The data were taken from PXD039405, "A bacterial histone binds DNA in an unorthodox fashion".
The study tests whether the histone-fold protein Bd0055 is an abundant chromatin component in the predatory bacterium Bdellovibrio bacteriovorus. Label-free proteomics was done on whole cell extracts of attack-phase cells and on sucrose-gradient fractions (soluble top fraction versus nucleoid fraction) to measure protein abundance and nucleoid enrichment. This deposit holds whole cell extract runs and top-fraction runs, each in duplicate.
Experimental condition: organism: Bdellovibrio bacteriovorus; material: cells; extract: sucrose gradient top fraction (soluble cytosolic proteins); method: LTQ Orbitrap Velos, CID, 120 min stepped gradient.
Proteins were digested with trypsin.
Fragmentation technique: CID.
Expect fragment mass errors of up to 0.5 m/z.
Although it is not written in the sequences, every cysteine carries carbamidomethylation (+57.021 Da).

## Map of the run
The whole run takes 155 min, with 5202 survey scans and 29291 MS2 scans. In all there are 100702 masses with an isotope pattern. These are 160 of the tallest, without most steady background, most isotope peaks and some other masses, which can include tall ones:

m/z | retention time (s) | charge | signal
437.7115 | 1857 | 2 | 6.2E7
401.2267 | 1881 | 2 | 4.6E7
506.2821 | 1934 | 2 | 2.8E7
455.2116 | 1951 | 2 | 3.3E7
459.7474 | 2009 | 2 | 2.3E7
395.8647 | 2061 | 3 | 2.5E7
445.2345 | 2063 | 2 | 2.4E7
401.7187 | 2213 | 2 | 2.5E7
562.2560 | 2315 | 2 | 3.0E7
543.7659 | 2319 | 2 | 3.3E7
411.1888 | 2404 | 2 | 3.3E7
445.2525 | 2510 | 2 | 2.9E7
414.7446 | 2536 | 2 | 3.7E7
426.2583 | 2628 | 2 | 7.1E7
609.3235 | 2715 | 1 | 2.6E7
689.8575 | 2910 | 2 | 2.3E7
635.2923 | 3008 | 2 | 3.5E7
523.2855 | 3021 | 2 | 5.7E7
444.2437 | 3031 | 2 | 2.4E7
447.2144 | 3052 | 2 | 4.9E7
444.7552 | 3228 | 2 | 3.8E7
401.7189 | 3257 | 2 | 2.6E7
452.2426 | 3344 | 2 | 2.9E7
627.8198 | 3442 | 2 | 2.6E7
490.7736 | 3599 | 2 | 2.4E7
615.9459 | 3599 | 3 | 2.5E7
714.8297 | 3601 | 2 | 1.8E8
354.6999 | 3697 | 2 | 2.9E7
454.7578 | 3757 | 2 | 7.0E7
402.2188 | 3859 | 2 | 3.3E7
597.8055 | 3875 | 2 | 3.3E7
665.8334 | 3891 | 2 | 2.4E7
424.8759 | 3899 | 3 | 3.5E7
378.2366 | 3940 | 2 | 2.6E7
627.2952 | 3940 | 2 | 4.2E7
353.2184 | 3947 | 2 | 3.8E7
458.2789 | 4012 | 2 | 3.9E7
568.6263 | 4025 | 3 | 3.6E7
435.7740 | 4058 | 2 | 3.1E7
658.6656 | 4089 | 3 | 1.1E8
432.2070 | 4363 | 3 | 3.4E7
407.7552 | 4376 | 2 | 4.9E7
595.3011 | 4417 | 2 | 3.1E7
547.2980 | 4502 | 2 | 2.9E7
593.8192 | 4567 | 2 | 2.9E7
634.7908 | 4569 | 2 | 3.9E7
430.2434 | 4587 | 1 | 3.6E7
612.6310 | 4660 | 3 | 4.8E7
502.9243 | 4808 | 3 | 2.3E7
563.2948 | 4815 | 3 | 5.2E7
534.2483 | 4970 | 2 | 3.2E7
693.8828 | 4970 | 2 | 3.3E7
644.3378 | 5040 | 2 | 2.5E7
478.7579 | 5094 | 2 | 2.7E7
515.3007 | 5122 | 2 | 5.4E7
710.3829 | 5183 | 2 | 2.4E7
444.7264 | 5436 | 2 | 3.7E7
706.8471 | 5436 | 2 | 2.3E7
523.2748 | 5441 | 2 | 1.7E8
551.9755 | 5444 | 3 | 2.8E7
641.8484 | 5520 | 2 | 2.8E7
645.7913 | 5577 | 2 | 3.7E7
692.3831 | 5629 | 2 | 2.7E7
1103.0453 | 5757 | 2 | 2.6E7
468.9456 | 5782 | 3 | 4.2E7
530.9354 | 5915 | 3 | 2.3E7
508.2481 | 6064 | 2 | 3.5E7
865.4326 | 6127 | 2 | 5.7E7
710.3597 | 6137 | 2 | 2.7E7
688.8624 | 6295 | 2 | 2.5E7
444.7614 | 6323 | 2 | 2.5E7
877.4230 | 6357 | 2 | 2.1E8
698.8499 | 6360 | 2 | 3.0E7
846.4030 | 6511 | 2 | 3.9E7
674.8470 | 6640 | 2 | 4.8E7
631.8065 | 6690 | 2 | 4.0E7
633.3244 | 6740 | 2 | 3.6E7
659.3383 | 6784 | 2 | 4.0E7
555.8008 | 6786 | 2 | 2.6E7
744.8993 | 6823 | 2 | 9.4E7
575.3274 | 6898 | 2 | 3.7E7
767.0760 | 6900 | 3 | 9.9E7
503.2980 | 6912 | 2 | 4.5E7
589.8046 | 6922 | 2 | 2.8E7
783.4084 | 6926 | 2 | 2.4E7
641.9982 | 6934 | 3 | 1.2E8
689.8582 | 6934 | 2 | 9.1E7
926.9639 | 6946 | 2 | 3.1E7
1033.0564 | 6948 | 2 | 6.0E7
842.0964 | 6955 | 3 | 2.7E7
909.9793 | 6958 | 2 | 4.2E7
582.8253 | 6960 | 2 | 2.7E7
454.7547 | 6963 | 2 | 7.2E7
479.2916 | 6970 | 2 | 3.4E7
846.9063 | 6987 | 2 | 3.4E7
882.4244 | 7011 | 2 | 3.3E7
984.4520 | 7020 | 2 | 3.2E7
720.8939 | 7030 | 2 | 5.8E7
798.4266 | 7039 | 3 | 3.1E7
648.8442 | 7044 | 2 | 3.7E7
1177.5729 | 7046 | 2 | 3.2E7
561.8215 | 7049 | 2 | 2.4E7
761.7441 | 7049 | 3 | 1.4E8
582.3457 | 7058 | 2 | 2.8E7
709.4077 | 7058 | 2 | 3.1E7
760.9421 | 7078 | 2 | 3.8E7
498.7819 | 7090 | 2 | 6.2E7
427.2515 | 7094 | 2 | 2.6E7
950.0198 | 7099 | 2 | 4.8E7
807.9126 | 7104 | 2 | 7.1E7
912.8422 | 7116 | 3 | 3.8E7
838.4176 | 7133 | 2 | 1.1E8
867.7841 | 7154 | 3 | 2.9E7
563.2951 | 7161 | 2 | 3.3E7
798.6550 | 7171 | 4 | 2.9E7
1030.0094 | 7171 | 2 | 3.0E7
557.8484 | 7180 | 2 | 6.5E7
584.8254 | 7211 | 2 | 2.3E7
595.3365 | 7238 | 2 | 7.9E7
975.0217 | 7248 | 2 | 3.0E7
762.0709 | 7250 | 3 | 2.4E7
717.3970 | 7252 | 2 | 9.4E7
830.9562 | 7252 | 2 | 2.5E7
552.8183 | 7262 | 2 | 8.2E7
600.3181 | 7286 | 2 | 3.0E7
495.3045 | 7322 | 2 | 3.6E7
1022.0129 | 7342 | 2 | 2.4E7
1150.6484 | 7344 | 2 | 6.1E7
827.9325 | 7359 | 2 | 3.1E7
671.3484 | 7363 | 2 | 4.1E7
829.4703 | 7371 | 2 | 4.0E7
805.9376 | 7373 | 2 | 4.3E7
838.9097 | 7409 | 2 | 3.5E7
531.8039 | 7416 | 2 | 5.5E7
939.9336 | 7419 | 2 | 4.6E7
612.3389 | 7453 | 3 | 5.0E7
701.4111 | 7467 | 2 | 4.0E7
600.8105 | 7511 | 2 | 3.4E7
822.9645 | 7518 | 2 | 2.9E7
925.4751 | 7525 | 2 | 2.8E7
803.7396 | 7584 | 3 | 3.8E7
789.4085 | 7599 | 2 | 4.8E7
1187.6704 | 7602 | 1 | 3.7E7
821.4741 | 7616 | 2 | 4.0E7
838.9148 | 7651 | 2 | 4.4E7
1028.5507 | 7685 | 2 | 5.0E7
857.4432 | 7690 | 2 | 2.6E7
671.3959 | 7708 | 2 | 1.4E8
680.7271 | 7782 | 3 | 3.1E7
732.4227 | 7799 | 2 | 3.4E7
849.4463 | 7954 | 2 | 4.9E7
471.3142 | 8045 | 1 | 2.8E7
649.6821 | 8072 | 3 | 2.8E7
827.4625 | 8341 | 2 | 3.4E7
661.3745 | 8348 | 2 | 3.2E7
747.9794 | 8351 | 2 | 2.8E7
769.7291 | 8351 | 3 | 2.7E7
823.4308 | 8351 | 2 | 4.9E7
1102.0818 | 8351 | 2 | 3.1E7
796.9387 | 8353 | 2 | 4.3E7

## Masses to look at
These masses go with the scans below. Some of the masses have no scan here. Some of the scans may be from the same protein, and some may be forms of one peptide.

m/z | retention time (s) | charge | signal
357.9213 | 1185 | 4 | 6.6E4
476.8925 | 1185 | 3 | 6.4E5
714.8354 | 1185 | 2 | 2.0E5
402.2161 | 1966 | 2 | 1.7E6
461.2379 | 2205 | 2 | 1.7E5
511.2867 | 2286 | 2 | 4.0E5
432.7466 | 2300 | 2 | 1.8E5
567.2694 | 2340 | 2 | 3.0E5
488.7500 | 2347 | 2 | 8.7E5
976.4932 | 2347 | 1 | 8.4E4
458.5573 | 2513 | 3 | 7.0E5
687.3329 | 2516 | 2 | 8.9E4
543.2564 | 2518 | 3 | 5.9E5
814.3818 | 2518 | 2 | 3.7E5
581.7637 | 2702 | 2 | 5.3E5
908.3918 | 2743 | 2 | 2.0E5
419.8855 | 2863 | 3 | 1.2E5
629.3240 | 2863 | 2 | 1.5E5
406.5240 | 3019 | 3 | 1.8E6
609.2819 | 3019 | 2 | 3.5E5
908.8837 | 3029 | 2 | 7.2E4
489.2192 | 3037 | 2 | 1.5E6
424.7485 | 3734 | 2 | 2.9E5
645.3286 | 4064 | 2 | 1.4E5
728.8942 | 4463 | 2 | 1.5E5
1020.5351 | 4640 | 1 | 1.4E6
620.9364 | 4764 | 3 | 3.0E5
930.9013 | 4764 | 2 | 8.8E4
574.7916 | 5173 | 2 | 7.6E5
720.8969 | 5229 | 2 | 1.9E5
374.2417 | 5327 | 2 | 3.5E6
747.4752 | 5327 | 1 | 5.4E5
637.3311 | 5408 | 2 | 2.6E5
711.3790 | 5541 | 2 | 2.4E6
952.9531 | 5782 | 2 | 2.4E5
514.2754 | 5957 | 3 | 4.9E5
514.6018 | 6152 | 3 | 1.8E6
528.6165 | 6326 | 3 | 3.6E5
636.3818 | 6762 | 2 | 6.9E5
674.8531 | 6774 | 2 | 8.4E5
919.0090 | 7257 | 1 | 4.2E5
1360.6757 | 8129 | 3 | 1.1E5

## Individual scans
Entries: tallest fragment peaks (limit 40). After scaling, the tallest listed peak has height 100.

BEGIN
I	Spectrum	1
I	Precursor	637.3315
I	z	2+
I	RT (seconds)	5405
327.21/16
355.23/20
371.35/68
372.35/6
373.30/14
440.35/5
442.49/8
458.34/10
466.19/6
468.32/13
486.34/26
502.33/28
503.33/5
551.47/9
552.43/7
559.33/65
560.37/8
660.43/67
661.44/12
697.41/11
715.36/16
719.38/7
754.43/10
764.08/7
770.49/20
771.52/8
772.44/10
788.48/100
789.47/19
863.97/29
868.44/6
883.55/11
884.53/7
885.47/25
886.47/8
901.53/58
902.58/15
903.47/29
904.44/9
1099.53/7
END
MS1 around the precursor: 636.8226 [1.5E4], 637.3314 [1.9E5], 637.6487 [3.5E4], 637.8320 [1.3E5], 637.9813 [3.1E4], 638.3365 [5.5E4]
Peptide call: GDSIIQTGMPVR
Match probability: 99%
Fragment matches:
m/z 355.23: b4-H2O+
m/z 371.35: y3+
m/z 372.35: y3+ isotope
m/z 373.30: b4+
m/z 442.49: y8-H2O++
m/z 458.34: a5+
m/z 468.32: b5-H2O+
m/z 486.34: b5+
m/z 502.33: y4+
m/z 503.33: y4+ isotope
m/z 551.47: y10++
m/z 559.33: y5+
m/z 560.37: y5+ isotope
m/z 660.43: y6+
m/z 661.44: y6+ isotope
m/z 697.41: b7-H2O+
m/z 715.36: b7+
m/z 754.43: b8-H2O+
m/z 770.49: y7-H2O+
m/z 771.52: y7-H2O+ isotope
m/z 772.44: b8+
m/z 788.48: y7+
m/z 789.47: y7+ isotope
m/z 883.55: y8-H2O+
m/z 885.47: b9-H2O+
m/z 901.53: y8+
m/z 902.58: y8+ isotope
m/z 903.47: b9+
m/z 904.44: b9+ isotope
m/z 1099.53: b11+

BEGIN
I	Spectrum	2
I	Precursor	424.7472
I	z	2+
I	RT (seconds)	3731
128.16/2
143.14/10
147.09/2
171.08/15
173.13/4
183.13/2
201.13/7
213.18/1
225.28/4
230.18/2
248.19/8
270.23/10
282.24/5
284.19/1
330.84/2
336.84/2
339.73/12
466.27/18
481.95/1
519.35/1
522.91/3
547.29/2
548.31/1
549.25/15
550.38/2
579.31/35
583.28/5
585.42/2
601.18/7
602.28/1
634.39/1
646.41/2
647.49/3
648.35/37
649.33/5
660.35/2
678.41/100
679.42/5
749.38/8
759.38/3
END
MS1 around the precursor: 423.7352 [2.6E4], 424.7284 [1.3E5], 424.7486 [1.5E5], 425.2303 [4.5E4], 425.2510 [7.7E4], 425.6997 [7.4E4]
Peptide call: AVVLSMTK
Match probability: 99%
Fragment matches:
m/z 143.14: a2+
m/z 147.09: y1+
m/z 171.08: b2+
m/z 248.19: y2+
m/z 270.23: b3+
m/z 339.73: y6++
m/z 466.27: y4+
m/z 579.31: y5+
m/z 583.28: b6-H2O+
m/z 678.41: y6+
m/z 679.42: y6+ isotope
m/z 759.38: y7-H2O+

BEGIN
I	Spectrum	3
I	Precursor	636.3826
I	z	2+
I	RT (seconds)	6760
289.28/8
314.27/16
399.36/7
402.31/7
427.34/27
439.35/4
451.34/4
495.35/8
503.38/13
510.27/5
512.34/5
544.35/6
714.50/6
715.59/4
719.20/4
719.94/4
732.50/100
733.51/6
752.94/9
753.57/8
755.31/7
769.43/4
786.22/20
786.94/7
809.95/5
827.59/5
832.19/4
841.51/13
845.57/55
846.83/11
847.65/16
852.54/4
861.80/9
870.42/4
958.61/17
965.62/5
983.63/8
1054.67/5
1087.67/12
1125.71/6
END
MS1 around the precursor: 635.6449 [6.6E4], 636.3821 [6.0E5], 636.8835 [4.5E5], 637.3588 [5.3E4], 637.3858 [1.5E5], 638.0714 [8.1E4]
Peptide call: LAELITQTLAAK
Match probability: 99%
Fragment matches:
m/z 289.28: y3+
m/z 314.27: b3+
m/z 399.36: a4+
m/z 402.31: y4+
m/z 427.34: b4+
m/z 503.38: y5+
m/z 512.34: a5+
m/z 544.35: y10++
m/z 714.50: y7-H2O+
m/z 732.50: y7+
m/z 733.51: y7+ isotope
m/z 769.43: b7+
m/z 827.59: y8-H2O+
m/z 845.57: y8+
m/z 852.54: b8-H2O+
m/z 870.42: b8+
m/z 958.61: y9+
m/z 965.62: b9-H2O+
m/z 983.63: b9+
m/z 1054.67: b10+
m/z 1087.67: y10+
m/z 1125.71: b11+

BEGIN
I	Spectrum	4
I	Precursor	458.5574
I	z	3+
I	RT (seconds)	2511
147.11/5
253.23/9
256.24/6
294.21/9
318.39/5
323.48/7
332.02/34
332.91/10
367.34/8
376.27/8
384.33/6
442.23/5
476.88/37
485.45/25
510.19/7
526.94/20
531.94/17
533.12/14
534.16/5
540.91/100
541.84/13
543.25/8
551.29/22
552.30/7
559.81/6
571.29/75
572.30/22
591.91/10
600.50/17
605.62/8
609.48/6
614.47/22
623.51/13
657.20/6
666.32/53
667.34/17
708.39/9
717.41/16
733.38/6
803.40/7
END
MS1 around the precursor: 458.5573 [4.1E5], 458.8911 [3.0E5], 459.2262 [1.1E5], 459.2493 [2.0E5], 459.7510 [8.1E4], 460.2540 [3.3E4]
Peptide call: RVWEHDEQFK
Match probability: 99%
Fragment matches:
m/z 147.11: y1+
m/z 256.24: b2+
m/z 294.21: y2+
m/z 442.23: b3+
m/z 476.88: b7++
m/z 531.94: b8-H2O++
m/z 540.91: b8++
m/z 551.29: y4+
m/z 552.30: y4+ isotope
m/z 559.81: y8++
m/z 571.29: b4+
m/z 572.30: b4+ isotope
m/z 600.50: y9-H2O++
m/z 609.48: y9++
m/z 614.47: b9++
m/z 666.32: y5+
m/z 667.34: y5+ isotope
m/z 708.39: b5+
m/z 803.40: y6+

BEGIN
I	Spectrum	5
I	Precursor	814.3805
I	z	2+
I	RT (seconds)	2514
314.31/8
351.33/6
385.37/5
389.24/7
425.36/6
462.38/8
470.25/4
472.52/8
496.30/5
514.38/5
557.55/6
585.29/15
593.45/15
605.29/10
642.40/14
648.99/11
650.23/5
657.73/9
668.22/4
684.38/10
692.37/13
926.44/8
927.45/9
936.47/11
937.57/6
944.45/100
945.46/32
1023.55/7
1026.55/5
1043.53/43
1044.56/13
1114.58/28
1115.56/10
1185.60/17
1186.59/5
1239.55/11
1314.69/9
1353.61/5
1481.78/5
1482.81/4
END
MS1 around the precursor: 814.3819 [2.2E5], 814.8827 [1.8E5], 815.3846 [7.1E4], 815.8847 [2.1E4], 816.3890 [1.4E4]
Peptide call: AEIEAAVHDSSENQK
Match probability: 99%
Fragment matches:
m/z 314.31: b3+
m/z 389.24: y3+
m/z 425.36: b4-H2O+
m/z 496.30: b5-H2O+
m/z 514.38: b5+
m/z 585.29: b6+
m/z 593.45: y11++
m/z 605.29: y5+
m/z 648.99: y12-H2O++
m/z 657.73: y12++
m/z 684.38: b7+
m/z 692.37: y6+
m/z 926.44: y8-H2O+
m/z 927.45: y8-NH3+
m/z 936.47: b9+
m/z 937.57: b9+ isotope
m/z 944.45: y8+
m/z 945.46: y8+ isotope
m/z 1023.55: b10+
m/z 1026.55: y9-NH3+
m/z 1043.53: y9+
m/z 1044.56: y9+ isotope
m/z 1114.58: y10+
m/z 1115.56: y10+ isotope
m/z 1185.60: y11+
m/z 1186.59: y11+ isotope
m/z 1239.55: b12+
m/z 1314.69: y12+
m/z 1353.61: b13+
m/z 1481.78: b14+
m/z 1482.81: b14+ isotope

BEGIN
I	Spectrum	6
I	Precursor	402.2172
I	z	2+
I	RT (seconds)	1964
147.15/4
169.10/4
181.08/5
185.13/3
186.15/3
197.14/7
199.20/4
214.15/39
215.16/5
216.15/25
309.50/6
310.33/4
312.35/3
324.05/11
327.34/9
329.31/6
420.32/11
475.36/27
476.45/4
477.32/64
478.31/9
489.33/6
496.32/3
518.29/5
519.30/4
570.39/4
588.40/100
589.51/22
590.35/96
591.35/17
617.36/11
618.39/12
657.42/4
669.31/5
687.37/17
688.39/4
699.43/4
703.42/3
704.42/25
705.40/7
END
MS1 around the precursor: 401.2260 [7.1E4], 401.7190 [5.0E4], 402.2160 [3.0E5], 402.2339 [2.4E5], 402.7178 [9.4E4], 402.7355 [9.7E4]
Peptide call: VNLGEGSK
Match probability: 90%
Next best: VNLDSQK, probability 5%
Fragment matches for the leading candidate:
m/z 147.15: y1+
m/z 186.15: a2+
m/z 197.14: b2-NH3+
m/z 214.15: b2+
m/z 216.15: y2-H2O+
m/z 327.34: b3+
m/z 420.32: y4+
m/z 477.32: y5+
m/z 478.31: y5+ isotope
m/z 496.32: b5-NH3+
m/z 570.39: b6+
m/z 590.35: y6+
m/z 591.35: y6+ isotope
m/z 657.42: b7+
m/z 687.37: y7-NH3+
m/z 688.39: y7-NH3+ isotope
m/z 704.42: y7+
m/z 705.40: y7+ isotope

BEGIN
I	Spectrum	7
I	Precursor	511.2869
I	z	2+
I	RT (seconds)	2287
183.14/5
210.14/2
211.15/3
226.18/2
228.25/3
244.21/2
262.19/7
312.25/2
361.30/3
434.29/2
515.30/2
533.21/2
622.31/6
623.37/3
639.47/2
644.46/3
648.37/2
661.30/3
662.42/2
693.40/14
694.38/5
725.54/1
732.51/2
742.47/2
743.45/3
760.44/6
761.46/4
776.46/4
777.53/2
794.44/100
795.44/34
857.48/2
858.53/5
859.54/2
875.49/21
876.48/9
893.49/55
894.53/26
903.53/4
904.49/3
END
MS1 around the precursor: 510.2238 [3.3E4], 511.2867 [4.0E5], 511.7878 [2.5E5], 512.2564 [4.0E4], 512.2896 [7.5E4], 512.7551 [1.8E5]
Peptide call: KVTANFVDK
Match probability: 99%
Fragment matches:
m/z 210.14: b2-H2O+
m/z 211.15: b2-NH3+
m/z 228.25: b2+
m/z 262.19: y2+
m/z 312.25: b3-NH3+
m/z 361.30: y3+
m/z 622.31: y5+
m/z 623.37: y5+ isotope
m/z 644.46: b6-NH3+
m/z 661.30: b6+
m/z 662.42: b6+ isotope
m/z 693.40: y6+
m/z 694.38: y6+ isotope
m/z 742.47: b7-H2O+
m/z 743.45: b7-NH3+
m/z 760.44: b7+
m/z 761.46: b7+ isotope
m/z 776.46: y7-H2O+
m/z 777.53: y7-H2O+ isotope
m/z 794.44: y7+
m/z 795.44: y7+ isotope
m/z 857.48: b8-H2O+
m/z 858.53: b8-NH3+
m/z 859.54: b8-NH3+ isotope
m/z 875.49: b8+
m/z 893.49: y8+
m/z 894.53: y8+ isotope

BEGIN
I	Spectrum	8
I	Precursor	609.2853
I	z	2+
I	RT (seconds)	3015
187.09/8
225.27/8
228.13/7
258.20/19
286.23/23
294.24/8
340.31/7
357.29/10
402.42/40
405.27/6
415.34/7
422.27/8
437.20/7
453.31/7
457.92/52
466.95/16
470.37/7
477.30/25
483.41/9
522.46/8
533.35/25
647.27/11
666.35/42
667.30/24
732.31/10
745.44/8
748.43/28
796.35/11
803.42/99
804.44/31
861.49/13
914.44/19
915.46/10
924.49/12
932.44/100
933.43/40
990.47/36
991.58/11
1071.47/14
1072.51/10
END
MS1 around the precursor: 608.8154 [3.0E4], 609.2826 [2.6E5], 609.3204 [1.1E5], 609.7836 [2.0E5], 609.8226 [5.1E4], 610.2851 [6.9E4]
Relative to scan 4, the neutral mass is about 156.09 Da lighter. Shared peaks include scan 4's y2+, y5+ and y6+. Moved by the same mass: that scan's b3+ to 286.23 (b2+ here), b4+ to 415.34 (b3+ here).
Peptide call: VWEHDEQFK
Match probability: 99%
Fragment matches:
m/z 258.20: a2+
m/z 286.23: b2+
m/z 294.24: y2+
m/z 402.42: y6++
m/z 405.27: y3-NH3+
m/z 415.34: b3+
m/z 422.27: y3+
m/z 457.92: y7-H2O++
m/z 466.95: y7++
m/z 533.35: y4-H2O+
m/z 666.35: y5+
m/z 796.35: b6+
m/z 803.42: y6+
m/z 804.44: y6+ isotope
m/z 914.44: y7-H2O+
m/z 924.49: b7+
m/z 932.44: y7+
m/z 933.43: y7+ isotope
m/z 1071.47: b8+
m/z 1072.51: b8+ isotope

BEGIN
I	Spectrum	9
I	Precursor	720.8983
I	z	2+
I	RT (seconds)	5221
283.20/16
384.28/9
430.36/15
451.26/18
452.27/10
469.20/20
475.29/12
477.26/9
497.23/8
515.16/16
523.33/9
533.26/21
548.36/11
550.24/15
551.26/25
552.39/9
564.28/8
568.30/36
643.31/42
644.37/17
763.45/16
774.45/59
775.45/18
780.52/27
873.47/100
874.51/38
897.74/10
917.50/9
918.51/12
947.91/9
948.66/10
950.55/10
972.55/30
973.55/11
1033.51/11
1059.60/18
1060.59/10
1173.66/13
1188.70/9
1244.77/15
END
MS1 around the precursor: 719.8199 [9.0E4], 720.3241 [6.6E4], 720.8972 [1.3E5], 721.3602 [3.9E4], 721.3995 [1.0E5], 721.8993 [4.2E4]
Peptide call: VPANSVVIPGTQMK
Match probability: 99%
Fragment matches:
m/z 451.26: b5-H2O+
m/z 469.20: b5+
m/z 550.24: b6-H2O+
m/z 551.26: b6-NH3+
m/z 552.39: b6-NH3+ isotope
m/z 564.28: y5+
m/z 568.30: b6+
m/z 643.31: y6-H2O+
m/z 644.37: y6-H2O+ isotope
m/z 763.45: b8-NH3+
m/z 774.45: y7+
m/z 775.45: y7+ isotope
m/z 780.52: b8+
m/z 873.47: y8+
m/z 874.51: y8+ isotope
m/z 917.50: b10-NH3+
m/z 972.55: y9+
m/z 973.55: y9+ isotope
m/z 1059.60: y10+
m/z 1060.59: y10+ isotope
m/z 1173.66: y11+
m/z 1244.77: y12+

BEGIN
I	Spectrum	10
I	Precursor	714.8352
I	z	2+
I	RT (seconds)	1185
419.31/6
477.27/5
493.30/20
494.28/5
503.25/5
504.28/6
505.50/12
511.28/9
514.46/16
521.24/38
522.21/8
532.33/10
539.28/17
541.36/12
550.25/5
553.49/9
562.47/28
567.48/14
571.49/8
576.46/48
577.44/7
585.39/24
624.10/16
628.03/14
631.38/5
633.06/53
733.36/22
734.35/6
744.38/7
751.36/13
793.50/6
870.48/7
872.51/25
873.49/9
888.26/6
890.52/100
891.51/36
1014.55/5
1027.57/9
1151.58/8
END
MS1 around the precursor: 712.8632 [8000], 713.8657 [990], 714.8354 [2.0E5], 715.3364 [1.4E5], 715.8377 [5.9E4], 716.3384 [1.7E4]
Peptide call: ESGQHPDHSGHLK
Match probability: 99%
Fragment matches:
m/z 505.50: y9-H2O++
m/z 511.28: a5+
m/z 514.46: y9++
m/z 521.24: b5-H2O+
m/z 539.28: b5+
m/z 541.36: y5+
m/z 576.46: b11-H2O++
m/z 585.39: b11++
m/z 733.36: b7-H2O+
m/z 751.36: b7+
m/z 793.50: y7+
m/z 870.48: b8-H2O+
m/z 872.51: y8-H2O+
m/z 890.52: y8+
m/z 891.51: y8+ isotope
m/z 1014.55: b10-H2O+
m/z 1027.57: y9+
m/z 1151.58: b11-H2O+

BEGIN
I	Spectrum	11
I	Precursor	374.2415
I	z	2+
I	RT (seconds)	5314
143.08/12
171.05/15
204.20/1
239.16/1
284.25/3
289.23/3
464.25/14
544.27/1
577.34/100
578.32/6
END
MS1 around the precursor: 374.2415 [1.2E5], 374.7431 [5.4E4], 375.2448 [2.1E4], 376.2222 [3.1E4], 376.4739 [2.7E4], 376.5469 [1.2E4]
Peptide call: AVLFLGK
Match probability: 98%
Fragment matches:
m/z 143.08: a2+
m/z 171.05: b2+
m/z 204.20: y2+
m/z 284.25: b3+
m/z 289.23: y5++
m/z 464.25: y4+
m/z 544.27: b5+
m/z 577.34: y5+
m/z 578.32: y5+ isotope

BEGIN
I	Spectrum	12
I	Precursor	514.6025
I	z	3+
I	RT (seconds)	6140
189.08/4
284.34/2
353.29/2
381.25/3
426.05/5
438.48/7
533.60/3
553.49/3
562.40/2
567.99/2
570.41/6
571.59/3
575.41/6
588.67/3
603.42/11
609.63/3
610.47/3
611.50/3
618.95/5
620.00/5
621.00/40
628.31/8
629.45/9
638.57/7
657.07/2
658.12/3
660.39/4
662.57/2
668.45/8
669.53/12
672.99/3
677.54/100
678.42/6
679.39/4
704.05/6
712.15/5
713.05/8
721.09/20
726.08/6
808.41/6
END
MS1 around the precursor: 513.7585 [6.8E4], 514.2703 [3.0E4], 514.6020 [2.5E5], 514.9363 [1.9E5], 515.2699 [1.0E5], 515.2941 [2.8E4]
Peptide call: TSLTDALRDHQVSV
Match probability: 99%
Fragment matches:
m/z 189.08: b2+
m/z 570.41: y10++
m/z 621.00: y11++
m/z 669.53: b12++
m/z 677.54: y12++
m/z 713.05: b13++
m/z 721.09: y13++

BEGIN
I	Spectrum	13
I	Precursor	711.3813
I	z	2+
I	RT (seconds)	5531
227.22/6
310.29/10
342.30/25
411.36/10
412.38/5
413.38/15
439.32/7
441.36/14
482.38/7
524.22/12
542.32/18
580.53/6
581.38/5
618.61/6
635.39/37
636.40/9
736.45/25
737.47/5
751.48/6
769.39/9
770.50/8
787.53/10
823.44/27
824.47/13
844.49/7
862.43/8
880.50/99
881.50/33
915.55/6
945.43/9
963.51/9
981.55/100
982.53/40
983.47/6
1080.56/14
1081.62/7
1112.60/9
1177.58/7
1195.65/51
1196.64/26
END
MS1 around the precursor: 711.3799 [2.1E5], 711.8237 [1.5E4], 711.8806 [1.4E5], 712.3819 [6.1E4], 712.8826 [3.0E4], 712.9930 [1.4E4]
Peptide call: IIDVTGSTPVEYK
Match probability: 99%
Fragment matches:
m/z 227.22: b2+
m/z 310.29: y2+
m/z 342.30: b3+
m/z 413.38: a4+
m/z 439.32: y3+
m/z 441.36: b4+
m/z 482.38: y9-H2O++
m/z 524.22: b5-H2O+
m/z 542.32: b5+
m/z 635.39: y5+
m/z 636.40: y5+ isotope
m/z 736.45: y6+
m/z 737.47: y6+ isotope
m/z 769.39: b8-H2O+
m/z 787.53: b8+
m/z 823.44: y7+
m/z 824.47: y7+ isotope
m/z 862.43: y8-H2O+
m/z 880.50: y8+
m/z 881.50: y8+ isotope
m/z 963.51: y9-H2O+
m/z 981.55: y9+
m/z 982.53: y9+ isotope
m/z 1080.56: y10+
m/z 1081.62: y10+ isotope
m/z 1112.60: b11+
m/z 1177.58: y11-H2O+
m/z 1195.65: y11+
m/z 1196.64: y11+ isotope

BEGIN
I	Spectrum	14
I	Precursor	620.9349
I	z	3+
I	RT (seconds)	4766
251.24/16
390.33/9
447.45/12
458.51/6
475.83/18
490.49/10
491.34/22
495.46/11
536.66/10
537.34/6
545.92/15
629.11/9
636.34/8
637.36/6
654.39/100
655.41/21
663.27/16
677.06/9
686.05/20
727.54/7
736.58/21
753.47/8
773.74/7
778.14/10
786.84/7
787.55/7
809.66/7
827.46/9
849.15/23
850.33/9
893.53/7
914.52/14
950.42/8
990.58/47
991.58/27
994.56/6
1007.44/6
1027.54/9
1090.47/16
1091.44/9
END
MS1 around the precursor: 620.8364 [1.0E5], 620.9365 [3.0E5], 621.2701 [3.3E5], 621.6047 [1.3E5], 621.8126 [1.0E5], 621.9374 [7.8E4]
Peptide call: HSCDYWTGTVYTTNR
Match probability: 99%
Fragment matches:
m/z 390.33: y3+
m/z 447.45: y8-H2O++
m/z 475.83: b7++
m/z 491.34: y4+
m/z 495.46: b8-H2O++
m/z 545.92: b9-H2O++
m/z 636.34: y5-H2O+
m/z 654.39: y5+
m/z 655.41: y5+ isotope
m/z 663.27: b5+
m/z 677.06: b11-H2O++
m/z 686.05: b11++
m/z 727.54: b12-H2O++
m/z 736.58: b12++
m/z 753.47: y6+
m/z 778.14: b13-H2O++
m/z 786.84: b13++
m/z 893.53: y8-H2O+
m/z 950.42: b7+
m/z 994.56: y9-H2O+
m/z 1007.44: b8+
m/z 1090.47: b9-H2O+
m/z 1091.44: b9-H2O+ isotope

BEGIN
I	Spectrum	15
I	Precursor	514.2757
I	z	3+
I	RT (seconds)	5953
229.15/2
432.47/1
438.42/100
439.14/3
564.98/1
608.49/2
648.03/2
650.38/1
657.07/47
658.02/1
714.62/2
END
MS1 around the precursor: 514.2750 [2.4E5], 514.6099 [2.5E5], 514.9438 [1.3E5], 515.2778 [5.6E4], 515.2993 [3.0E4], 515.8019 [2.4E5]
Peptide call: LDPSIEVHFVGTAR
Match probability: 90%
Fragment matches:
m/z 438.42: y12+++
m/z 608.49: y11++
m/z 650.38: y6+
m/z 657.07: y12++
m/z 714.62: y13++

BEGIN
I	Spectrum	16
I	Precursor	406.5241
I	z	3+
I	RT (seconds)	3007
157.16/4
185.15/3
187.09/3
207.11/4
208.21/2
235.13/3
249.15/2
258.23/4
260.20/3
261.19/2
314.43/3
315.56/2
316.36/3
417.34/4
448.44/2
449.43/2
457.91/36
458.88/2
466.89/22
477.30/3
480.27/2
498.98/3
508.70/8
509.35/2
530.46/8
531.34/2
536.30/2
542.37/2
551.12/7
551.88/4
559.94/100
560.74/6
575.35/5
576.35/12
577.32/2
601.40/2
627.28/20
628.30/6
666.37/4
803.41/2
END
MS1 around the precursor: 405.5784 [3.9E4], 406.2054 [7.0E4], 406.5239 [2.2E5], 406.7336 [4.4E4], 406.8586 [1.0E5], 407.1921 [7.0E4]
Same neutral mass as scan 8, in a different charge state and at about the same time. Shared peaks include that scan's y5+, y6+ and y7++.
Peptide call: VWEHDEQFK
Match probability: 99%
Fragment matches:
m/z 466.89: y7++
m/z 551.12: y4+
m/z 559.94: y8++
m/z 666.37: y5+
m/z 803.41: y6+

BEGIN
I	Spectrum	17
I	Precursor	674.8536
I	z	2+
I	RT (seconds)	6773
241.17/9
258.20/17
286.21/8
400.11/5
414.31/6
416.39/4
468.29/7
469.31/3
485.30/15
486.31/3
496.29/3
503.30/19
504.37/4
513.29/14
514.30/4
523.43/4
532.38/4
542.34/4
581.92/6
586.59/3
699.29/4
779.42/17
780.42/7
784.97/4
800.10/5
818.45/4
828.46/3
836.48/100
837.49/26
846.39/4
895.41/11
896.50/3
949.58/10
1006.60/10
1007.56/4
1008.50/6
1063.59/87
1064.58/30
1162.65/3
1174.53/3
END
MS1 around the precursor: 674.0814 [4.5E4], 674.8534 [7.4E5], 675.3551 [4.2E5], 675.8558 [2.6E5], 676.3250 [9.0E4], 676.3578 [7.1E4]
Peptide call: WVGGIGFESQIR
Match probability: 99%
Fragment matches:
m/z 258.20: a2+
m/z 286.21: b2+
m/z 400.11: b4+
m/z 416.39: y3+
m/z 485.30: a5+ or y4-H2O+
m/z 496.29: b5-NH3+
m/z 503.30: y4+
m/z 504.37: y4+ isotope
m/z 513.29: b5+
m/z 514.30: b5+ isotope
m/z 532.38: y10++
m/z 542.34: a6+
m/z 581.92: y11++
m/z 699.29: b7-H2O+
m/z 779.42: y6+
m/z 780.42: y6+ isotope
m/z 828.46: b8-H2O+
m/z 836.48: y7+
m/z 837.49: y7+ isotope
m/z 846.39: b8+
m/z 949.58: y8+
m/z 1006.60: y9+
m/z 1007.56: y9+ isotope
m/z 1063.59: y10+
m/z 1064.58: y10+ isotope
m/z 1162.65: y11+
m/z 1174.53: b11+

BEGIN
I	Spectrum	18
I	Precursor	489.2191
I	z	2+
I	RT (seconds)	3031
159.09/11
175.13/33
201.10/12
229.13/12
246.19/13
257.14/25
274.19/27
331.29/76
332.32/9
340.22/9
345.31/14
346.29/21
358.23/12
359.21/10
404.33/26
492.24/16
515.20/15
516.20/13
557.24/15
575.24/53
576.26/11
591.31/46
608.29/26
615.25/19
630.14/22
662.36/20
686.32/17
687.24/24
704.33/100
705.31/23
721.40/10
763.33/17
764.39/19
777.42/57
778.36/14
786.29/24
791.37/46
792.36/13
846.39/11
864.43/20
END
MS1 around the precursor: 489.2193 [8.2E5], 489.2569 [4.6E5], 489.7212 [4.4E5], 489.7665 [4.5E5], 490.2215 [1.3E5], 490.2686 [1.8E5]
Peptide call: WSEEDGVR
Match probability: 99%
Fragment matches:
m/z 175.13: y1+
m/z 246.19: a2+
m/z 257.14: y2-NH3+ or b2-NH3+
m/z 274.19: y2+ or b2+
m/z 331.29: y3+
m/z 557.24: y5-H2O+
m/z 575.24: y5+
m/z 576.26: y5+ isotope
m/z 686.32: y6-H2O+ or b6-H2O+
m/z 704.33: y6+
m/z 705.31: y6+ isotope
m/z 791.37: y7+
m/z 792.36: y7+ isotope

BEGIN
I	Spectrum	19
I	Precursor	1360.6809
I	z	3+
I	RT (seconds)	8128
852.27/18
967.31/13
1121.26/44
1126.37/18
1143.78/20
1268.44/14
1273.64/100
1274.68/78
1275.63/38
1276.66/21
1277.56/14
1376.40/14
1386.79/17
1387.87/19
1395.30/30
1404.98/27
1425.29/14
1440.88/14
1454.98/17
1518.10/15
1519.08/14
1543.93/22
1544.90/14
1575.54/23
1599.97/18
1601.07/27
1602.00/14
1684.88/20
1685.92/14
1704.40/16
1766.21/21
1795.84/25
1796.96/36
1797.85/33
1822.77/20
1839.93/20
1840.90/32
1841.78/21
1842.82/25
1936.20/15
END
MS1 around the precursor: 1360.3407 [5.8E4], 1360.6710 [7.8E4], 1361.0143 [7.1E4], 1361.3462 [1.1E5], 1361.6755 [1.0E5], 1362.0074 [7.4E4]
Peptide call: unidentified

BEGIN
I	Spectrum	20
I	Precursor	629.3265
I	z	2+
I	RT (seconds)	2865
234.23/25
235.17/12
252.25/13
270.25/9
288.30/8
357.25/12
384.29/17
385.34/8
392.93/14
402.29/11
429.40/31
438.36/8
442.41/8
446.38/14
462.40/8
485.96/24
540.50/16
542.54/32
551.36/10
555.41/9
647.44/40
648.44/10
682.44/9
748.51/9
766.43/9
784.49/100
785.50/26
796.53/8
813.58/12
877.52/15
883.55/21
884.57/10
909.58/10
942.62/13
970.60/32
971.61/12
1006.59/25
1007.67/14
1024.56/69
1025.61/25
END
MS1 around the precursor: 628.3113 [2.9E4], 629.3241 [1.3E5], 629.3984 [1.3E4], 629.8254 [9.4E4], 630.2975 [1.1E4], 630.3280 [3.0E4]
Peptide call: SSLSVHANLDSK
Match probability: 99%
Fragment matches:
m/z 234.23: y2+
m/z 270.25: b3-H2O+
m/z 288.30: b3+
m/z 357.25: b4-H2O+
m/z 392.93: y7++
m/z 442.41: y8++
m/z 446.38: a5+
m/z 462.40: y4+
m/z 485.96: y9++
m/z 542.54: y10++
m/z 647.44: y6+
m/z 648.44: y6+ isotope
m/z 682.44: b7+
m/z 766.43: y7-H2O+
m/z 784.49: y7+
m/z 785.50: y7+ isotope
m/z 796.53: b8+
m/z 883.55: y8+
m/z 884.57: y8+ isotope
m/z 909.58: b9+
m/z 970.60: y9+
m/z 971.61: y9+ isotope
m/z 1006.59: b10-H2O+
m/z 1007.67: b10-H2O+ isotope
m/z 1024.56: b10+
m/z 1025.61: b10+ isotope

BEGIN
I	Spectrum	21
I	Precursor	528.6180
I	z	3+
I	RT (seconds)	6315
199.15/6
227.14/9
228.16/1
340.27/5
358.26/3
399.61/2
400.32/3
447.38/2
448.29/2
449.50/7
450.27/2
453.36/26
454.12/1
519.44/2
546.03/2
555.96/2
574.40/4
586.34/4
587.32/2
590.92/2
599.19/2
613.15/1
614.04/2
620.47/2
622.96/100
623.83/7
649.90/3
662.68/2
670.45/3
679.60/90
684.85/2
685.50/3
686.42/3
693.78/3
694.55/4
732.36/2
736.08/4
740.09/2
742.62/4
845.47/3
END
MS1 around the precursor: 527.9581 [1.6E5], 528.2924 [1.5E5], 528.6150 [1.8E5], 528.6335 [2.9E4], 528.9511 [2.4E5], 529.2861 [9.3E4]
Peptide call: IILPGVGAFDHAM(+15.99)AR
Match probability: 90%
Fragment matches:
m/z 199.15: a2+
m/z 227.14: b2+
m/z 340.27: b3+
m/z 453.36: y13+++
m/z 574.40: y11++
m/z 622.96: y12++
m/z 679.60: y13++
m/z 736.08: y14++
m/z 845.47: y7-H2O+

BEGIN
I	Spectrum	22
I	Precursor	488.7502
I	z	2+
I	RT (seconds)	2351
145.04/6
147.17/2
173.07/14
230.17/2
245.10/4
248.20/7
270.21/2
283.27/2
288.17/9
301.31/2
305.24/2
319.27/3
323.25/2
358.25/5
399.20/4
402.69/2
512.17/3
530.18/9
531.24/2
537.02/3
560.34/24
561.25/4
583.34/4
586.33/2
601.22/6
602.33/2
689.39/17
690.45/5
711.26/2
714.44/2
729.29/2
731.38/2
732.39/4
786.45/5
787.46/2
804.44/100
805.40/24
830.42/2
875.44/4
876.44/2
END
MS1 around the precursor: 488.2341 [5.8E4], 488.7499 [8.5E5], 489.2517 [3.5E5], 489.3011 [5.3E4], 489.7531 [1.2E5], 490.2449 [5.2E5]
Peptide call: TADELAGATK
Match probability: 99%
Fragment matches:
m/z 145.04: a2+
m/z 147.17: y1+
m/z 173.07: b2+
m/z 230.17: y2-H2O+
m/z 248.20: y2+
m/z 270.21: b3-H2O+
m/z 288.17: b3+
m/z 319.27: y3+
m/z 358.25: y4-H2O+
m/z 399.20: b4-H2O+
m/z 402.69: y8++
m/z 512.17: b5-H2O+
m/z 530.18: b5+
m/z 531.24: b5+ isotope
m/z 560.34: y6+
m/z 561.25: y6+ isotope
m/z 583.34: b6-H2O+
m/z 601.22: b6+
m/z 602.33: b6+ isotope
m/z 689.39: y7+
m/z 690.45: y7+ isotope
m/z 711.26: b8-H2O+
m/z 729.29: b8+
m/z 786.45: y8-H2O+
m/z 804.44: y8+
m/z 805.40: y8+ isotope
m/z 830.42: b9+
m/z 875.44: y9+
m/z 876.44: y9+ isotope

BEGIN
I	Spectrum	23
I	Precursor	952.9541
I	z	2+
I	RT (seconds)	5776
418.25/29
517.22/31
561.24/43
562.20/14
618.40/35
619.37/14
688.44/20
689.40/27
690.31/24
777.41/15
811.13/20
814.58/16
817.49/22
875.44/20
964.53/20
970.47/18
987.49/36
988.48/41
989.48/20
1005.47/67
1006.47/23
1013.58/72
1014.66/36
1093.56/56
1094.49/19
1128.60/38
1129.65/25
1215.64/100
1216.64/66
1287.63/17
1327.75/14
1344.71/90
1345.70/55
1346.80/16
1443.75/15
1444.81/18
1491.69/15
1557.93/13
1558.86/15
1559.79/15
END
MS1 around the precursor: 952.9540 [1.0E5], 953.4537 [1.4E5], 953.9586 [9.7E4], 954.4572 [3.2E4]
Peptide call: M(+15.99)LSNVESDLPNATVADGR
Match probability: 99%
Fragment matches:
m/z 418.25: y4+
m/z 517.22: y5+
m/z 561.24: b5+
m/z 562.20: b5+ isotope
m/z 618.40: y6+
m/z 619.37: y6+ isotope
m/z 689.40: y7+
m/z 690.31: b6+
m/z 777.41: b7+
m/z 875.44: b8-NH3+
m/z 987.49: b9-H2O+
m/z 988.48: b9-NH3+
m/z 989.48: b9-NH3+ isotope
m/z 1005.47: b9+
m/z 1006.47: b9+ isotope
m/z 1013.58: y10+
m/z 1014.66: y10+ isotope
m/z 1128.60: y11+
m/z 1129.65: y11+ isotope
m/z 1215.64: y12+
m/z 1287.63: b12+
m/z 1344.71: y13+
m/z 1345.70: y13+ isotope
m/z 1443.75: y14+
m/z 1557.93: y15+
m/z 1558.86: b15+
m/z 1559.79: b15+ isotope

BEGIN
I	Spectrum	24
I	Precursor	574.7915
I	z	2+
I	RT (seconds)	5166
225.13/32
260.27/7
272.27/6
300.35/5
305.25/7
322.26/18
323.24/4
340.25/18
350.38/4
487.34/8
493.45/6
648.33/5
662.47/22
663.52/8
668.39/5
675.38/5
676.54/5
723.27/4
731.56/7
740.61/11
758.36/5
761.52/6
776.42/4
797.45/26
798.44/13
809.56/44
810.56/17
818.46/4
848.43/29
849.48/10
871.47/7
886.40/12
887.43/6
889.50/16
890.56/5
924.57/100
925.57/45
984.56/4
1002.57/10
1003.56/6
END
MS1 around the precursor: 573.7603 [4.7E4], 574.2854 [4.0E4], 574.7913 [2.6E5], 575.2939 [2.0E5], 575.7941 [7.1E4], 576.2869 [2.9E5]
Peptide call: SHDFGMTLLK
Match probability: 99%
Fragment matches:
m/z 225.13: b2+
m/z 260.27: y2+
m/z 322.26: b3-H2O+
m/z 340.25: b3+
m/z 487.34: b4+
m/z 662.47: y6+
m/z 663.52: y6+ isotope
m/z 675.38: b6+
m/z 758.36: b7-H2O+
m/z 776.42: b7+
m/z 809.56: y7+
m/z 810.56: y7+ isotope
m/z 871.47: b8-H2O+
m/z 889.50: b8+
m/z 890.56: b8+ isotope
m/z 924.57: y8+
m/z 925.57: y8+ isotope
m/z 984.56: b9-H2O+
m/z 1002.57: b9+
m/z 1003.56: b9+ isotope

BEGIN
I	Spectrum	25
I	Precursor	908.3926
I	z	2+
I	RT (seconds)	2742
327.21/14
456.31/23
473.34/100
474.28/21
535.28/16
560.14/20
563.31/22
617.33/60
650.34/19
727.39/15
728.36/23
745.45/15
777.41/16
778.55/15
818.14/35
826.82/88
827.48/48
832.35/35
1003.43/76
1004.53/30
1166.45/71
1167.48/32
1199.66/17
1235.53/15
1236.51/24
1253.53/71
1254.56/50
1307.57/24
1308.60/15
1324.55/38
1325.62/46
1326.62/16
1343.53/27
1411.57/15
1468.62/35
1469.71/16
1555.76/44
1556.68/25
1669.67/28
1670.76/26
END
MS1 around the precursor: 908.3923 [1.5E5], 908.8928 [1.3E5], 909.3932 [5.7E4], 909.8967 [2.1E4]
Peptide call: YPSGSASYNGSQGSPNDK
Match probability: 99%
Fragment matches:
m/z 473.34: y4+
m/z 535.28: a6+
m/z 560.14: y5+
m/z 563.31: b6+
m/z 617.33: y6+
m/z 650.34: b7+
m/z 727.39: y7-H2O+
m/z 728.36: y7-NH3+
m/z 745.45: y7+
m/z 826.82: y17++
m/z 832.35: y8+
m/z 1003.43: y10+
m/z 1004.53: y10+ isotope
m/z 1166.45: y11+
m/z 1167.48: y11+ isotope
m/z 1199.66: b12+
m/z 1235.53: y12-H2O+
m/z 1236.51: y12-NH3+
m/z 1253.53: y12+
m/z 1254.56: y12+ isotope
m/z 1307.57: y13-NH3+
m/z 1308.60: y13-NH3+ isotope
m/z 1324.55: y13+
m/z 1325.62: b14-H2O+
m/z 1326.62: b14-H2O+ isotope
m/z 1343.53: b14+
m/z 1411.57: y14+
m/z 1468.62: y15+
m/z 1469.71: y15+ isotope
m/z 1555.76: y16+
m/z 1556.68: y16+ isotope
m/z 1669.67: b17+
m/z 1670.76: b17+ isotope

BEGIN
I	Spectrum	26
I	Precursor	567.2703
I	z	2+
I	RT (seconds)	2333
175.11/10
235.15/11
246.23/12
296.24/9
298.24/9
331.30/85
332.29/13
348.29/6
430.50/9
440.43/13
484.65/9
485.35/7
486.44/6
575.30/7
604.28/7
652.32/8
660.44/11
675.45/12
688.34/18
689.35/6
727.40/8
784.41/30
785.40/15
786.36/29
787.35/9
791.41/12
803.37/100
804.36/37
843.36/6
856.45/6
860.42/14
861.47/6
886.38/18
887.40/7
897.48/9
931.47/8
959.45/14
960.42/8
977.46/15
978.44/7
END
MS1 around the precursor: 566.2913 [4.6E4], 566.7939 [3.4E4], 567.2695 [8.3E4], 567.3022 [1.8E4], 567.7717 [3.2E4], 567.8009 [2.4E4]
Against scan 18, the neutral mass is about 156.10 Da heavier. Shared peaks include scan 18's y1+, y3+, y5+ and y7+.
Peptide call: RWSEEDGVR
Match probability: 99%
Fragment matches:
m/z 175.11: y1+
m/z 331.30: y3+
m/z 575.30: y5+
m/z 688.34: b5+
m/z 689.35: b5+ isotope
m/z 786.36: b6-NH3+
m/z 787.35: b6-NH3+ isotope
m/z 791.41: y7+
m/z 803.37: b6+
m/z 804.36: b6+ isotope
m/z 843.36: b7-NH3+
m/z 860.42: b7+
m/z 861.47: b7+ isotope
m/z 931.47: a8+
m/z 959.45: b8+
m/z 977.46: y8+
m/z 978.44: y8+ isotope

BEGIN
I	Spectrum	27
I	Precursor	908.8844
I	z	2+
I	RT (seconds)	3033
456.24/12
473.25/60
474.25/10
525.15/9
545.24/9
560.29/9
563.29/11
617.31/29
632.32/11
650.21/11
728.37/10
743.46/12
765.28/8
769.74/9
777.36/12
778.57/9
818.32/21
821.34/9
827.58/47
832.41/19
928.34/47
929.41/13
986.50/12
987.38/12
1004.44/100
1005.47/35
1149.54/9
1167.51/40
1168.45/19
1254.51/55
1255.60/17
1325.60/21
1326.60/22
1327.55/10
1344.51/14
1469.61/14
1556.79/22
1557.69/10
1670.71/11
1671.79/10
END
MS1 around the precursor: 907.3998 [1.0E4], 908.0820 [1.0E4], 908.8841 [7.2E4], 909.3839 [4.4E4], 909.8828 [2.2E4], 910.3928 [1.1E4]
Relative to scan 25, this peptide measures about 0.98 Da heavier. The peaks in common include scan 25's b6+, b7+, y4+, y5+, y6+ and y8+.
Peptide call: YPSGSASYN(+0.98)GSQGSPNDK
Match probability: 98%
Fragment matches:
m/z 456.24: y4-NH3+
m/z 473.25: y4+
m/z 545.24: b6-H2O+
m/z 560.29: y5+
m/z 563.29: b6+
m/z 617.31: y6+
m/z 632.32: b7-H2O+
m/z 650.21: b7+
m/z 728.37: y7-NH3+
m/z 818.32: y17-H2O++
m/z 827.58: y17++
m/z 832.41: y8+
m/z 928.34: b9+
m/z 929.41: b9+ isotope
m/z 986.50: y10-H2O+
m/z 987.38: y10-NH3+
m/z 1004.44: y10+
m/z 1005.47: y10+ isotope
m/z 1149.54: y11-H2O+
m/z 1167.51: y11+
m/z 1168.45: y11+ isotope
m/z 1254.51: y12+
m/z 1255.60: y12+ isotope
m/z 1325.60: y13+
m/z 1326.60: b14-H2O+
m/z 1344.51: b14+
m/z 1469.61: y15+
m/z 1556.79: y16+
m/z 1557.69: y16+ isotope
m/z 1670.71: b17+
m/z 1671.79: b17+ isotope

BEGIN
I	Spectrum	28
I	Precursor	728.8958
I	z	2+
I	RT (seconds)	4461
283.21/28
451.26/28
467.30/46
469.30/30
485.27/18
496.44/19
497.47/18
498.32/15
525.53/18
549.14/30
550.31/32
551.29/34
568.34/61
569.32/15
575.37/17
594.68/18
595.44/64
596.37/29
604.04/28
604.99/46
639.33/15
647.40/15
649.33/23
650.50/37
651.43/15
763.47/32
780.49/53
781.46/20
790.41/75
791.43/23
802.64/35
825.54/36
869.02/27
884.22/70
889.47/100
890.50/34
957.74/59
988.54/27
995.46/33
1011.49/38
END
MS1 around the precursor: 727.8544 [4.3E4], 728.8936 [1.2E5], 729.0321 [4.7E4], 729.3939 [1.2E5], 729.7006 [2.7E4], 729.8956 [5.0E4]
Compared with scan 9, this peptide measures about 16.00 Da heavier. The peaks in common include scan 9's b5+, b6+ and b8+. Shifted by that mass: that scan's y7+ to 790.41, y8+ to 889.47, y9+ to 988.54.
Peptide call: VPANSVVIPGTQM(+15.99)K
Match probability: 90%
Fragment matches:
m/z 451.26: b5-H2O+
m/z 469.30: b5+
m/z 550.31: b6-H2O+
m/z 551.29: b6-NH3+
m/z 568.34: b6+
m/z 569.32: b6+ isotope
m/z 595.44: y11++
m/z 649.33: b7-H2O+
m/z 763.47: b8-NH3+
m/z 780.49: b8+
m/z 781.46: b8+ isotope
m/z 790.41: y7+
m/z 791.43: y7+ isotope
m/z 889.47: y8+
m/z 890.50: y8+ isotope
m/z 988.54: y9+

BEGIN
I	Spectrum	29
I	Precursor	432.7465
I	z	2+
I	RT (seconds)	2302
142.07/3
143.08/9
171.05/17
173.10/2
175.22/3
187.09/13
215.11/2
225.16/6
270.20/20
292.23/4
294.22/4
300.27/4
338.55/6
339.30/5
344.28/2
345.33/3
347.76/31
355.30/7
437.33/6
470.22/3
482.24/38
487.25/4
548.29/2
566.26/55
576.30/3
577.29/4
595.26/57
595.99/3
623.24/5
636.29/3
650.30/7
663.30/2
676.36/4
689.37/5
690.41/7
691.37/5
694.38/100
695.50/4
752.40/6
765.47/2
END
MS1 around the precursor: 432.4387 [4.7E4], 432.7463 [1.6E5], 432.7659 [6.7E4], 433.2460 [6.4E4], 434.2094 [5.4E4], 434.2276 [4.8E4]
Compared with scan 2, the neutral mass is about 16.00 Da heavier. Shared peaks include that scan's b2+ and b3+. Shifted by that mass, divided by the ion's charge: scan 2's y4+ to 482.24, y5+ to 595.26, y6+ to 694.38, y6++ to 347.76.
Peptide call: AVVLSM(+15.99)TK
Match probability: 99%
Fragment matches:
m/z 143.08: a2+
m/z 171.05: b2+
m/z 270.20: b3+
m/z 347.76: y6++
m/z 355.30: a4+
m/z 470.22: b5+
m/z 482.24: y4+
m/z 577.29: y5-H2O+
m/z 595.26: y5+
m/z 676.36: y6-H2O+
m/z 690.41: a7+
m/z 694.38: y6+
m/z 695.50: y6+ isotope

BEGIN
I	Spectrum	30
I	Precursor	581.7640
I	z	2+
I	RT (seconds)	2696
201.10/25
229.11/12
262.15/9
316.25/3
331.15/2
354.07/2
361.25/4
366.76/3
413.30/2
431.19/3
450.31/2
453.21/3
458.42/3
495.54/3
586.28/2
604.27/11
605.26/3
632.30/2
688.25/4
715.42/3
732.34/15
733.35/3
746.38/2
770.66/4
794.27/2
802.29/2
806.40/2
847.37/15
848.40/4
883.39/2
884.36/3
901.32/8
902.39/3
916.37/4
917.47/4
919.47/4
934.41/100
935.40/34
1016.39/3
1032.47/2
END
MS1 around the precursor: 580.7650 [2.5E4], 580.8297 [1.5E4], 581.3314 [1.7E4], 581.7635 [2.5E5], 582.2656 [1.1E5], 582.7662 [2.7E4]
Peptide call: DISDQENVDK
Match probability: 99%
Fragment matches:
m/z 201.10: a2+
m/z 229.11: b2+
m/z 262.15: y2+
m/z 316.25: b3+
m/z 361.25: y3+
m/z 366.76: y6++
m/z 413.30: b4-H2O+
m/z 431.19: b4+
m/z 586.28: y5-H2O+
m/z 604.27: y5+
m/z 605.26: y5+ isotope
m/z 688.25: b6+
m/z 715.42: y6-NH3+
m/z 732.34: y6+
m/z 733.35: y6+ isotope
m/z 802.29: b7+
m/z 847.37: y7+
m/z 848.40: y7+ isotope
m/z 883.39: b8-H2O+
m/z 884.36: b8-NH3+
m/z 901.32: b8+
m/z 902.39: b8+ isotope
m/z 916.37: y8-H2O+
m/z 934.41: y8+
m/z 935.40: y8+ isotope
m/z 1016.39: b9+

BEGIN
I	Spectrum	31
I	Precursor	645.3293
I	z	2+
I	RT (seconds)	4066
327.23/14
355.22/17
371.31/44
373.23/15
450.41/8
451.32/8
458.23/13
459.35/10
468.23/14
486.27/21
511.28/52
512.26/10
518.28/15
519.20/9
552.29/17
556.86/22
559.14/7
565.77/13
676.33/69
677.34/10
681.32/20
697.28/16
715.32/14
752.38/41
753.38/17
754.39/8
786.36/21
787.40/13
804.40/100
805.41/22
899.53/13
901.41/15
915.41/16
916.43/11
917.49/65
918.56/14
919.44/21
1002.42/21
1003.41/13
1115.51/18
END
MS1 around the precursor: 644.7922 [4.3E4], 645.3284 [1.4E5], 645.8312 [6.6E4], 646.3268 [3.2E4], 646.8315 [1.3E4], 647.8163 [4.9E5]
Against scan 1, this peptide measures about 16.00 Da heavier. Shared peaks include that scan's b4+, b5+, b7+ and y3+. Moved by the same mass: scan 1's b9+ to 919.44, b11+ to 1115.51, y4+ to 518.28, y6+ to 676.33, y7+ to 804.40.
Peptide call: GDSIIQTGM(+15.99)PVR
Match probability: 99%
Fragment matches:
m/z 355.22: b4-H2O+
m/z 371.31: y3+
m/z 373.23: b4+
m/z 450.41: y8-H2O++
m/z 458.23: a5+
m/z 468.23: b5-H2O+
m/z 486.27: b5+
m/z 518.28: y4+
m/z 559.14: y10++
m/z 676.33: y6+
m/z 677.34: y6+ isotope
m/z 697.28: b7-H2O+
m/z 715.32: b7+
m/z 786.36: y7-H2O+
m/z 804.40: y7+
m/z 805.41: y7+ isotope
m/z 899.53: y8-H2O+
m/z 901.41: b9-H2O+
m/z 917.49: y8+
m/z 918.56: y8+ isotope
m/z 919.44: b9+
m/z 1115.51: b11+

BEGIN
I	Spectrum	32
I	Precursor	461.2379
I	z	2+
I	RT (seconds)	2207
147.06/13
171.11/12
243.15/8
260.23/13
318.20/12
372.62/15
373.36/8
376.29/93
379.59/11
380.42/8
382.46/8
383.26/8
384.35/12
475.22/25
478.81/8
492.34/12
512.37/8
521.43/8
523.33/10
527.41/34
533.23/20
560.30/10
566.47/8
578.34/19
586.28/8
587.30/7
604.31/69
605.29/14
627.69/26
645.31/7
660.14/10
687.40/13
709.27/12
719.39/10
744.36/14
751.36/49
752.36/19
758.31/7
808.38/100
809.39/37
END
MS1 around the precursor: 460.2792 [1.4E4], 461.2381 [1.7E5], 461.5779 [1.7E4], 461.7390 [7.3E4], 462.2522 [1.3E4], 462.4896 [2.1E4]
Peptide call: LGM(+15.99)ENTLK
Match probability: 99%
Fragment matches:
m/z 147.06: y1+
m/z 171.11: b2+
m/z 243.15: y2-NH3+
m/z 260.23: y2+
m/z 318.20: b3+
m/z 376.29: y6++
m/z 475.22: y4+
m/z 533.23: a5+
m/z 586.28: y5-H2O+
m/z 604.31: y5+
m/z 605.29: y5+ isotope
m/z 645.31: b6-NH3+
m/z 751.36: y6+
m/z 752.36: y6+ isotope
m/z 758.31: b7-NH3+
m/z 808.38: y7+
m/z 809.39: y7+ isotope

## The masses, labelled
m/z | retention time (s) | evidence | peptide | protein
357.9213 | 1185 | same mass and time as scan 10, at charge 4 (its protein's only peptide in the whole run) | ESGQHPDHSGHLK | Transcriptional regulator (Q6ML01) (rests on one peptide)
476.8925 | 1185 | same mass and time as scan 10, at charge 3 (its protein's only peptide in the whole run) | ESGQHPDHSGHLK | Transcriptional regulator (Q6ML01) (rests on one peptide)
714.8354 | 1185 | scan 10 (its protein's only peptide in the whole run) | ESGQHPDHSGHLK | Transcriptional regulator (Q6ML01) (rests on one peptide)
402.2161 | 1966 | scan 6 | VNLGEGSK | rfbG
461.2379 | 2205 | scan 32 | LGM(+15.99)ENTLK | Putative Flp pilus-assembly TadG-like N-terminal domain-containing protein (Q6MRD9)
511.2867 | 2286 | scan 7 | KVTANFVDK | amn
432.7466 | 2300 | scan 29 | AVVLSM(+15.99)TK | yhfA
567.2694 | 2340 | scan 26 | RWSEEDGVR | dapD
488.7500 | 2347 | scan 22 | TADELAGATK | hisH
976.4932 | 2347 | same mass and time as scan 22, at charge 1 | TADELAGATK | hisH
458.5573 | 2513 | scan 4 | RVWEHDEQFK | amn
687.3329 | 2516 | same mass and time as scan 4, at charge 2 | RVWEHDEQFK | amn
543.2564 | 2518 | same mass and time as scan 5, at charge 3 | AEIEAAVHDSSENQK | murG
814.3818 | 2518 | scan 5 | AEIEAAVHDSSENQK | murG
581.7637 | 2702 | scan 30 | DISDQENVDK | Uncharacterized protein (Q6MHG3)
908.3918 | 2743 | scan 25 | YPSGSASYNGSQGSPNDK | Putative Flp pilus-assembly TadG-like N-terminal domain-containing protein (Q6MRD9)
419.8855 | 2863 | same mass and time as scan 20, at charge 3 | SSLSVHANLDSK | rfbG
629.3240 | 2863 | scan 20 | SSLSVHANLDSK | rfbG
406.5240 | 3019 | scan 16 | VWEHDEQFK | amn
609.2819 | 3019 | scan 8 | VWEHDEQFK | amn
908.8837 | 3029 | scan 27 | YPSGSASYN(+0.98)GSQGSPNDK | Putative Flp pilus-assembly TadG-like N-terminal domain-containing protein (Q6MRD9)
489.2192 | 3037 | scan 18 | WSEEDGVR | dapD
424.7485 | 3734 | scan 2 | AVVLSMTK | yhfA
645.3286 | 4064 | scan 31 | GDSIIQTGM(+15.99)PVR | murG
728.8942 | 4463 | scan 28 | VPANSVVIPGTQM(+15.99)K | dapD
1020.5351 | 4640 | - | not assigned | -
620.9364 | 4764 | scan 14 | HSCDYWTGTVYTTNR | amn
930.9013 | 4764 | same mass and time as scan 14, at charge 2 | HSCDYWTGTVYTTNR | amn
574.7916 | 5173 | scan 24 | SHDFGMTLLK | hisH
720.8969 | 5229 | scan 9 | VPANSVVIPGTQMK | dapD
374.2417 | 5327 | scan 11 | AVLFLGK | amn
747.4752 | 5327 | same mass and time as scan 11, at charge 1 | AVLFLGK | amn
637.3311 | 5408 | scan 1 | GDSIIQTGMPVR | murG
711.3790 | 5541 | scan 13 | IIDVTGSTPVEYK | dapD
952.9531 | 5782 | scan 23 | M(+15.99)LSNVESDLPNATVADGR | Putative Flp pilus-assembly TadG-like N-terminal domain-containing protein (Q6MRD9)
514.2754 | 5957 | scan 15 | LDPSIEVHFVGTAR | murG
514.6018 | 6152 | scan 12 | TSLTDALRDHQVSV | dapD
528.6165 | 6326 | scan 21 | IILPGVGAFDHAM(+15.99)AR | hisH
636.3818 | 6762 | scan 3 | LAELITQTLAAK | Uncharacterized protein (Q6MHG3)
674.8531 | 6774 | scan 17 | WVGGIGFESQIR | yhfA
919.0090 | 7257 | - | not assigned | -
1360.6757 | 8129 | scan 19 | not assigned | -

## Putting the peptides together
- Scans 1, 5, 15 and 31: 3 peptides of UDP-N-acetylglucosamine--N-acetylmuramyl-(pentapeptide) pyrophosphoryl-undecaprenol N-acetylglucosamine transferase (murG, Q6MIG1). These scans cover residues 31-44 and 158-184 of its 357 residues.
- Scans 2, 17 and 29: 2 peptides of Osmotically inducible protein C (yhfA, Q6ML55). These scans cover residues 10-21 and 108-115 of its 152 residues.
- Scans 3 and 30: 2 peptides of Uncharacterized protein (Bd3582, Q6MHG3). These scans cover residues 39-50 and 103-112 of its 166 residues.
- Scans 4, 7, 8, 11, 14 and 16: 5 peptides of AMP nucleosidase (amn, Q6MNL5). These scans cover residues 88-94, 147-171 and 224-232 of its 257 residues.
- Scans 6 and 20: 2 peptides of CDP-D-glucose-4,6-dehydratase (rfbG, Q6MMG6). These scans cover residues 285-304 of its 341 residues.
- Scans 9, 12, 13, 18, 26 and 28: 5 peptides of DapD protein (dapD, Q6MM68). These scans cover residues 88-96, 206-218, 221-234 and 260-273 of its 273 residues.
- Scans 21, 22 and 24: 3 peptides of Imidazole glycerol phosphate synthase subunit HisH (hisH, P60597). These scans cover residues 31-55 and 190-199 of its 204 residues.
- Scans 23, 25, 27 and 32: 3 peptides of Putative Flp pilus-assembly TadG-like N-terminal domain-containing protein (Bd0148, Q6MRD9). These scans cover residues 248-255, 321-338 and 417-434 of its 739 residues.